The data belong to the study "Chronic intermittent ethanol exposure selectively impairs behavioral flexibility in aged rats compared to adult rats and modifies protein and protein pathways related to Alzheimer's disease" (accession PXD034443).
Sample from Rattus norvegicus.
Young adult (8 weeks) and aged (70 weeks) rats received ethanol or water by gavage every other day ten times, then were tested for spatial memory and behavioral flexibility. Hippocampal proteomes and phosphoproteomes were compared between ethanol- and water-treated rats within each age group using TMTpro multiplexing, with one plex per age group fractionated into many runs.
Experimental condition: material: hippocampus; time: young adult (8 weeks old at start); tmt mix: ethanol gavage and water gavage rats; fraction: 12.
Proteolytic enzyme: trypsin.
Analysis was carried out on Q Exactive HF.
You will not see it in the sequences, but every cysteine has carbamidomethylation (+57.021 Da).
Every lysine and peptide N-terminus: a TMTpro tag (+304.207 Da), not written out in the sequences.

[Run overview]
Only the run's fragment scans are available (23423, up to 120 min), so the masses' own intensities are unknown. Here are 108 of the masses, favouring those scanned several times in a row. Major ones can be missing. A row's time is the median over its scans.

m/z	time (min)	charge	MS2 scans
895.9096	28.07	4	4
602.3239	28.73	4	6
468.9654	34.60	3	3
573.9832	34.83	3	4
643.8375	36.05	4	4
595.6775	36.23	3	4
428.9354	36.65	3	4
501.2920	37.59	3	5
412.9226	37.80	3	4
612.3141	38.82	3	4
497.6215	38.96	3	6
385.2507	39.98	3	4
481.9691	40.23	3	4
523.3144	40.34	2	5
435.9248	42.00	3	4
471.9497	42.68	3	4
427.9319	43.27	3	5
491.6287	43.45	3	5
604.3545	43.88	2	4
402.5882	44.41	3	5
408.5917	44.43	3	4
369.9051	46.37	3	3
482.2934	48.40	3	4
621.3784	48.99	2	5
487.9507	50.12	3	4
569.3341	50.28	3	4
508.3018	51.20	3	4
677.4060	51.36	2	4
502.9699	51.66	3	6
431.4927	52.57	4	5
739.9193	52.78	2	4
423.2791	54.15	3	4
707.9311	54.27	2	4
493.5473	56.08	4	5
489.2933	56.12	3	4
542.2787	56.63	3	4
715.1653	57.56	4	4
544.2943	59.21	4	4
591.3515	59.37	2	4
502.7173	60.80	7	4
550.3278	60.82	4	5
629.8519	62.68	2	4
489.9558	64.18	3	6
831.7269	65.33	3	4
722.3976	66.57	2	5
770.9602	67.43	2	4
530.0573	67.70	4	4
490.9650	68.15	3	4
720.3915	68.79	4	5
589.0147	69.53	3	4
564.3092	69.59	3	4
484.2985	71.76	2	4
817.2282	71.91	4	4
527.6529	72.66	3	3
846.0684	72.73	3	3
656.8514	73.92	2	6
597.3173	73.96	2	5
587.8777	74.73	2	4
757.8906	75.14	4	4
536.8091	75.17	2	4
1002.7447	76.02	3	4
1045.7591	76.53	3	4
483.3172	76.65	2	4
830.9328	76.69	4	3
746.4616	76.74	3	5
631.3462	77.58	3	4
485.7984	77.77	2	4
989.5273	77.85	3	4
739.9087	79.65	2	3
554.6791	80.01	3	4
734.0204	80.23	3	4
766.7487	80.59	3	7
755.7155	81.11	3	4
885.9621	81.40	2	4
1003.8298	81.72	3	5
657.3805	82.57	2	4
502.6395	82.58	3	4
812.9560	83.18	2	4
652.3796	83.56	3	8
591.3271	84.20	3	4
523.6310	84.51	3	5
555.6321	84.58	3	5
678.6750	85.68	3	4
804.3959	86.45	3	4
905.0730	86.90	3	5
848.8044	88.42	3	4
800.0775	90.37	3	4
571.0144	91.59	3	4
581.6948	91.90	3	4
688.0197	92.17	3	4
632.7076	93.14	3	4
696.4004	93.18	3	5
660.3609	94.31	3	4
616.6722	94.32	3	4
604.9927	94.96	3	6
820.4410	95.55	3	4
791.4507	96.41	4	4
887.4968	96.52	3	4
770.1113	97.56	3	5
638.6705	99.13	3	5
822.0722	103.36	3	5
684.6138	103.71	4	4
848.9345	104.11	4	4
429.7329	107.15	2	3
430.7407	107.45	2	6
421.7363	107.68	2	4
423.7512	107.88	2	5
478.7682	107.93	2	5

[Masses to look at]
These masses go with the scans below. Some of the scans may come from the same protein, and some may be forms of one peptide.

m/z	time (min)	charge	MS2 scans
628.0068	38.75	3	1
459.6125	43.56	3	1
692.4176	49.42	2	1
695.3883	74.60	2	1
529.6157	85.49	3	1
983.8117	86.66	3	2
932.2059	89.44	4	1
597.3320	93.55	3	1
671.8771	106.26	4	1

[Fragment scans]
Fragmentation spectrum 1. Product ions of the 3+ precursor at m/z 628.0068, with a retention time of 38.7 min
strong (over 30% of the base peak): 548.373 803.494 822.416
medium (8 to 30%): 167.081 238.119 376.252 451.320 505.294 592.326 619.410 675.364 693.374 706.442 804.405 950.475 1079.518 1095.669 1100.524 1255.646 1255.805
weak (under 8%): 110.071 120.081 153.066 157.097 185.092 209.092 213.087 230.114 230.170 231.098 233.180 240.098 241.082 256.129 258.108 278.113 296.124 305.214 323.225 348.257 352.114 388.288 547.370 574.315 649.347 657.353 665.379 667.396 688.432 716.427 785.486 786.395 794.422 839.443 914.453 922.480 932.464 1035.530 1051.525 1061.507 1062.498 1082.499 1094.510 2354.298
Fragment matches:
* 548.373 = y2+
* 803.494 = y5+
* 822.416 = b5+
* 1079.518 = b7+
* 693.374 = b4+
* 950.475 = b6+
* 451.320 = y1+
* 675.364 = b4-H2O+
* 505.294 = b2+
* 619.410 = y3+
* 167.081 = internal PS-H2O
* 592.326 = b3+
* 706.442 = y4+
* 238.119 = internal PSA-H2O
* 804.405 = b5-H2O+
* 376.252 = b1+
* 185.092 = internal PS
* 258.108 = internal EQ
* 240.098 = internal EQ-H2O
* 305.214 = whole tag
* 574.315 = b3-H2O+
* 794.422 = a5+
* 256.129 = internal PSA
* 1051.525 = a7+
* 157.097 = internal PS-CO
* 922.480 = a6+
* 665.379 = a4+
* 1062.498 = b7-NH3+
* 213.087 = internal TE-H2O
* 230.114 = internal EQ-CO
* 932.464 = b6-H2O+
* 1061.507 = b7-H2O+
* 348.257 = a1+
* 688.432 = y4-H2O+
* 231.098 = internal TE
* 785.486 = y5-H2O+
Peptide candidates:
1. AESTEQEPSAPK: high
Source protein: Cleavage and polyadenylation specific factor 1 (Cpsf1, A0A0G2JYV2)

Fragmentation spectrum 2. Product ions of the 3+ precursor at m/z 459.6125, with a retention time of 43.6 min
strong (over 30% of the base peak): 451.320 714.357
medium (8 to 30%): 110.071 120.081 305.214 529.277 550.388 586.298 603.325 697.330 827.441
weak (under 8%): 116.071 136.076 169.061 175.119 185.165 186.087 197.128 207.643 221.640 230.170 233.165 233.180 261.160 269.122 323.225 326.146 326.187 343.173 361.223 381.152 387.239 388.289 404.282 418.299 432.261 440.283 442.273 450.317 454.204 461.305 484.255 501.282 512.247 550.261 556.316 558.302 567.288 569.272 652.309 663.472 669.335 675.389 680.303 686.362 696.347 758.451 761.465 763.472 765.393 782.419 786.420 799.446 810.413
Fragment matches: none
Peptide candidates: unidentified

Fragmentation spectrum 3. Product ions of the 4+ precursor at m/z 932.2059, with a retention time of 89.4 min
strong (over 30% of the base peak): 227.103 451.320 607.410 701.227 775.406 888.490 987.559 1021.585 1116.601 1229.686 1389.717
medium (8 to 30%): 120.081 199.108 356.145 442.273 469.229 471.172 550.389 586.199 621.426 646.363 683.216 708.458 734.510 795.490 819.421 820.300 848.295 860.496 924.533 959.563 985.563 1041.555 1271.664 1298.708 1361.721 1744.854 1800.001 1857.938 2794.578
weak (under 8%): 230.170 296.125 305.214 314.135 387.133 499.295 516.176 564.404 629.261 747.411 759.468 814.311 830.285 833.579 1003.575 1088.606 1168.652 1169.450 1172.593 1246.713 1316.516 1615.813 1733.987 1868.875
Fragment matches:
* 1116.601 = b7+
* 451.320 = y1+
* 888.490 = b5+
* 1021.585 = y7+
* 1229.686 = b8+
* 987.559 = b6+
* 775.406 = b4+
* 607.410 = y3+
* 1389.717 = b9+
* 701.227 = internal PEEDDD
* 227.103 = internal PE
* 356.145 = internal PEE
* 795.490 = y5+
* 120.081 = Imm-F
* 1744.854 = b12+
* 708.458 = y4+
* 550.389 = y2+
* 199.108 = internal PE-CO
* 1361.721 = a9+
* 1857.938 = b13+
* 469.229 = internal PEEL
* 860.496 = a5+
* 586.199 = internal PEEDD
* 471.172 = internal PEED
* 924.533 = y6+
* 959.563 = a6+
* 442.273 = b1+
* 646.363 = b3+
* 1003.575 = y7-H2O+
* 1615.813 = b11+
* 314.135 = internal PES
* 516.176 = internal CPEE
* 1168.652 = y8+
* 296.125 = internal PES-H2O
* 1088.606 = a7+
* 1868.875 = y14+
* 387.133 = internal CPE
* 747.411 = a4+
* 499.295 = b2+
* 305.214 = whole tag
Peptide candidates:
1. HGFELVELCPEELPEEDDDFPESTGVK: high
Source protein: Alpha- and gamma-adaptin-binding protein p34 (Aagab, Q9R0Z7)
Further peaks fit a co-eluting peptide: LTGSYNTMVGNNEGSMVLGLK [z=3] - y2+ 564.404, y3+ 621.426, y4+ 734.510, y5+ 833.579, b7+ 1041.555, b8+ 1172.593, b9+ 1271.664

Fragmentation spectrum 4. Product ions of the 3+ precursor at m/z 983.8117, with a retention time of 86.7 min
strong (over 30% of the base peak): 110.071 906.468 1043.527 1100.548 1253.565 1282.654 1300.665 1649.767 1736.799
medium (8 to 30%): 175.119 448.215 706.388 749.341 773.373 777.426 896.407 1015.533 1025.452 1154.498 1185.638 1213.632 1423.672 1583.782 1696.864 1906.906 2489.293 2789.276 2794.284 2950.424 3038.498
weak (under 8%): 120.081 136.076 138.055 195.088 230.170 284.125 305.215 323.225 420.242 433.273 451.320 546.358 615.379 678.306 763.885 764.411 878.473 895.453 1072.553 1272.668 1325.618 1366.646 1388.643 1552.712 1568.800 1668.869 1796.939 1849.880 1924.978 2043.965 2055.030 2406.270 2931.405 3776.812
Fragment matches:
* 1100.548 = b7+
* 906.468 = b5+
* 1649.767 = y15+
* 1043.527 = b6+
* 1300.665 = b9+
* 110.071 = Imm-H
* 1736.799 = y16+
* 1282.654 = b9-H2O+
* 1253.565 = y11+
* 1213.632 = b8+
* 1154.498 = y10+
* 1423.672 = y13+
* 1185.638 = a8+
* 175.119 = y1+
* 1015.533 = a6+
* 777.426 = b4+
* 1583.782 = b12+
* 1025.452 = y9+
* 896.407 = y8+
* 1906.906 = y18+
* 1696.864 = b13+
* 706.388 = b3+
* 448.215 = y4+
* 749.341 = y7+
* 2043.965 = y19+
* 878.473 = a5+
* 1552.712 = y14+
* 1668.869 = a13+
* 1366.646 = y12+
* 433.273 = b1+
* 1272.668 = a9+
* 546.358 = b2+
* 305.215 = whole tag
* 678.306 = y6+
* 1072.553 = a7+
* 120.081 = Imm-F
* 284.125 = internal PEG
* 763.885 = b11++
* 1924.978 = b15+
* 195.088 = internal HG
* 1849.880 = y17+
Peptide candidates:
1. QLCAEHGISPEGIVEEFATEGTDR: high
Source protein: Tubulin gamma-1 chain (Tubg1, P83888)

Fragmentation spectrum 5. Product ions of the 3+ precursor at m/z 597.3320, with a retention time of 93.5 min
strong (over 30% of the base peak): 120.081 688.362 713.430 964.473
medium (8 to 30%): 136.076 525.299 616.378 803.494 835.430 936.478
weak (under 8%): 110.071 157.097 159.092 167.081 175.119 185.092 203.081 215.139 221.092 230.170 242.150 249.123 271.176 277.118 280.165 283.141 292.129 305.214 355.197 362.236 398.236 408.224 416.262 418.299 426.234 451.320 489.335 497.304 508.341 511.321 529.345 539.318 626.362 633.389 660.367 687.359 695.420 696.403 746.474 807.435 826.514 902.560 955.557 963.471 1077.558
Fragment matches:
* 713.430 = y7+
* 688.362 = b3+
* 964.473 = b5+
* 120.081 = Imm-F
* 835.430 = b4+
* 616.378 = y6+
* 525.299 = b2+
* 136.076 = Imm-Y
* 936.478 = a5+
* 416.262 = y4+
* 529.345 = y5+
* 660.367 = a3+
* 175.119 = y1+
* 826.514 = y8+
* 807.435 = a4+
* 185.092 = internal PS
* 277.118 = internal FE
* 955.557 = y9+
* 157.097 = internal PS-CO
* 362.236 = b1+
* 696.403 = y7-NH3+
* 497.304 = a2+
* 695.420 = y7-H2O+
* 426.234 = internal PSIGA
* 1077.558 = b6+
* 167.081 = internal PS-H2O
* 305.214 = whole tag
* 271.176 = y2-NH3+
* 539.318 = internal PSIGAI
* 249.123 = internal FE-CO
* 242.150 = internal IGA
* 355.197 = internal PSIG
Peptide candidates:
1. GYYFEIPSIGAIR: high
Source protein: Voltage-dependent calcium channel subunit alpha-2/delta-2 (Cacna2d2, Q8CFG6)

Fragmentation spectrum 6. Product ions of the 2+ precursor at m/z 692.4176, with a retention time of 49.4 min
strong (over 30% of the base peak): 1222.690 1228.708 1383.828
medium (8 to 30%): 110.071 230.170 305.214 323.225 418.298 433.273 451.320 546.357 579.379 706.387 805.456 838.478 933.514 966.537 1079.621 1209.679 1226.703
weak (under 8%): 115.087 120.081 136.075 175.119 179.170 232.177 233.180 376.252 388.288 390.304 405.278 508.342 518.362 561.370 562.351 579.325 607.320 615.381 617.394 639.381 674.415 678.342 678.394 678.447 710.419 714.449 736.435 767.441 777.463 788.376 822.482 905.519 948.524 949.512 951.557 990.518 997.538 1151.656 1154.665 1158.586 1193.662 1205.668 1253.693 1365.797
Fragment matches:
* 1383.828 = precursor+
* 451.320 = y1+
* 838.478 = y5+
* 305.214 = whole tag
* 805.456 = b5+
* 579.379 = y2+
* 546.357 = b2+
* 933.514 = b6+
* 433.273 = b1+
* 767.441 = y4+
* 777.463 = a5+
* 617.394 = b3+
* 951.557 = y6+
* 562.351 = y2-NH3+
* 674.415 = b4+
* 518.362 = a2+
* 405.278 = a1+
* 905.519 = a6+
* 710.419 = y3+
* 561.370 = y2-H2O+
Peptide candidates:
1. QIAGMQK: high
Source protein: PTB domain-containing engulfment adapter protein 1 (Gulp1, Q5PQS4)

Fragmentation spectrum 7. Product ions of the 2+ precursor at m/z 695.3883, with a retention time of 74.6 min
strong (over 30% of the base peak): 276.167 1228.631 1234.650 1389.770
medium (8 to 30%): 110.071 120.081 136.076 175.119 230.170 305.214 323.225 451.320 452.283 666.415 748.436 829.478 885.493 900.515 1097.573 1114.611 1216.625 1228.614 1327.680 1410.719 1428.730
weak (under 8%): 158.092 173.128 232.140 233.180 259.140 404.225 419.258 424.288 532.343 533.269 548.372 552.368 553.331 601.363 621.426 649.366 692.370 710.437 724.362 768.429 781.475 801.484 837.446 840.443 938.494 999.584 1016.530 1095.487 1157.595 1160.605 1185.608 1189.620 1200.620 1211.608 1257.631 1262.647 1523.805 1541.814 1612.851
Fragment matches:
* 276.167 = y2+
* 1389.770 = precursor+
* 1114.611 = b7+
* 120.081 = Imm-F
* 666.415 = b3+
* 175.119 = y1+
* 829.478 = b4+
* 900.515 = b5+
* 136.076 = Imm-Y
* 452.283 = b1+
* 305.214 = whole tag
* 553.331 = b2+
* 938.494 = y8+
* 259.140 = y2-NH3+
* 999.584 = b6+
* 158.092 = y1-NH3+
* 724.362 = y6+
* 837.446 = y7+
* 424.288 = a1+
* 801.484 = a4+
Peptide candidates:
1. FTLYAVDTR: high
Source protein: Astrotactin-2 (Astn2, A0A096MK06)

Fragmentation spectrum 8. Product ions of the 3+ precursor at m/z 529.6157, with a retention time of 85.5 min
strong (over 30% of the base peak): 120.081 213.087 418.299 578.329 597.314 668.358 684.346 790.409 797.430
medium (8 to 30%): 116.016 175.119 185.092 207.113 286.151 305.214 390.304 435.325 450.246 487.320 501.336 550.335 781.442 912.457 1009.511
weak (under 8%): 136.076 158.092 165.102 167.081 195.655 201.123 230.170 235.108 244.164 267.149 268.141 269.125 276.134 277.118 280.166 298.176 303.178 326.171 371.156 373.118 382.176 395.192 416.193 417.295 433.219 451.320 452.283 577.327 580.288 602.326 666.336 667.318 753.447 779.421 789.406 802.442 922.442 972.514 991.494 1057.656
Fragment matches:
* 684.346 = y5+
* 418.299 = b1+
* 578.329 = b2+
* 790.409 = b4+
* 120.081 = Imm-F
* 797.430 = y6+
* 213.087 = internal PD
* 597.314 = y4+
* 450.246 = y3+
* 1009.511 = y8+
* 912.457 = y7+
* 175.119 = y1+
* 550.335 = a2+
* 390.304 = a1+
* 305.214 = whole tag
* 185.092 = internal PD-CO
* 286.151 = y2-NH3+
* 207.113 = internal SF-CO
* 433.219 = y3-NH3+
* 303.178 = y2+
* 276.134 = internal FQ
* 373.118 = internal CPD
* 235.108 = internal SF
* 991.494 = y8-H2O+
* 972.514 = b6-H2O+
* 158.092 = y1-NH3+
* 667.318 = y5-NH3+
* 201.123 = internal IS
* 580.288 = y4-NH3+
* 779.421 = y6-H2O+
* 666.336 = y5-H2O+
* 326.171 = internal PDI
* 382.176 = internal SFF
Peptide candidates:
1. LCPDISFFQR: high
Source protein: TBC1 domain family, member 13 (Tbc1d13, A0ABK0LAM5)

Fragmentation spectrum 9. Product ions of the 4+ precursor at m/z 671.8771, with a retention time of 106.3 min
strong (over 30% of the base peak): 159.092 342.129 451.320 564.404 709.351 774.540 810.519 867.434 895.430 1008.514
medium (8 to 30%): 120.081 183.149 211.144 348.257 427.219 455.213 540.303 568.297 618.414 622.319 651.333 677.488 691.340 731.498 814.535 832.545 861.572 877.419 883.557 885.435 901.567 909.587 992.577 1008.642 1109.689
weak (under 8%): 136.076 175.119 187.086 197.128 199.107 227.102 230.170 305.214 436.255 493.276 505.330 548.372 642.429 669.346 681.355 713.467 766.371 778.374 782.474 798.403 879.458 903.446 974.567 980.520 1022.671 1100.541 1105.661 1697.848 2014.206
Fragment matches:
* 709.351 = b4+
* 895.430 = b5+
* 774.540 = y4+
* 564.404 = y2+
* 451.320 = y1+
* 159.092 = Imm-W
* 342.129 = internal PED
* 1008.514 = b6+
* 867.434 = a5+
* 622.319 = b3+
* 861.572 = y5+
* 691.340 = b4-H2O+
* 877.419 = b5-H2O+
* 455.213 = internal IPED
* 120.081 = Imm-F
* 183.149 = internal IP-CO
* 1109.689 = y7+
* 677.488 = y3+
* 1008.642 = y6+
* 568.297 = internal PEDLL
* 211.144 = internal IP
* 227.102 = internal PE
* 436.255 = b1+
* 669.346 = internal PEDLLT
* 305.214 = whole tag
* 980.520 = a6+
* 493.276 = b2+
* 681.355 = a4+
* 199.107 = internal PE-CO
Peptide candidates:
1. MGESWIPEDLLTFSPILK: high
Source protein: COX15 homolog, cytochrome c oxidase assembly protein (Yeast), isoform CRA_a (Cox15, A6JHD6)
Further peaks fit a co-eluting peptide: SLLLTCLVPAGLLALR [z=3] - y1+ 175.119, b2+ 505.330, b3+ 618.414, y6+ 642.429, y7+ 713.467, b4+ 731.498, y8+ 810.519, b5+ 832.545, y9+ 909.587, b6+ 992.577, y10+ 1022.671, b7+ 1105.661

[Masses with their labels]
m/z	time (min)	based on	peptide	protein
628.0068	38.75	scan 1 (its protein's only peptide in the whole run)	AESTEQEPSAPK	Cpsf1 (rests on one peptide)
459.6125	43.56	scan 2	not assigned	-
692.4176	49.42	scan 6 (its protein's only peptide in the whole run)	QIAGMQK	Gulp1 (rests on one peptide)
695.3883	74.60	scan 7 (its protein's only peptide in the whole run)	FTLYAVDTR	Astn2 (rests on one peptide)
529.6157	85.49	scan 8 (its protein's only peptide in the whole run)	LCPDISFFQR	Tbc1d13 (rests on one peptide)
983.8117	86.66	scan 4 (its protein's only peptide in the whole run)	QLCAEHGISPEGIVEEFATEGTDR	Tubg1 (rests on one peptide)
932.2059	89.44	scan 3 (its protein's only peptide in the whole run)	HGFELVELCPEELPEEDDDFPESTGVK	Aagab (rests on one peptide)
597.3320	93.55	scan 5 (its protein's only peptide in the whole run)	GYYFEIPSIGAIR	Cacna2d2 (rests on one peptide)
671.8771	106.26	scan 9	MGESWIPEDLLTFSPILK	Cox15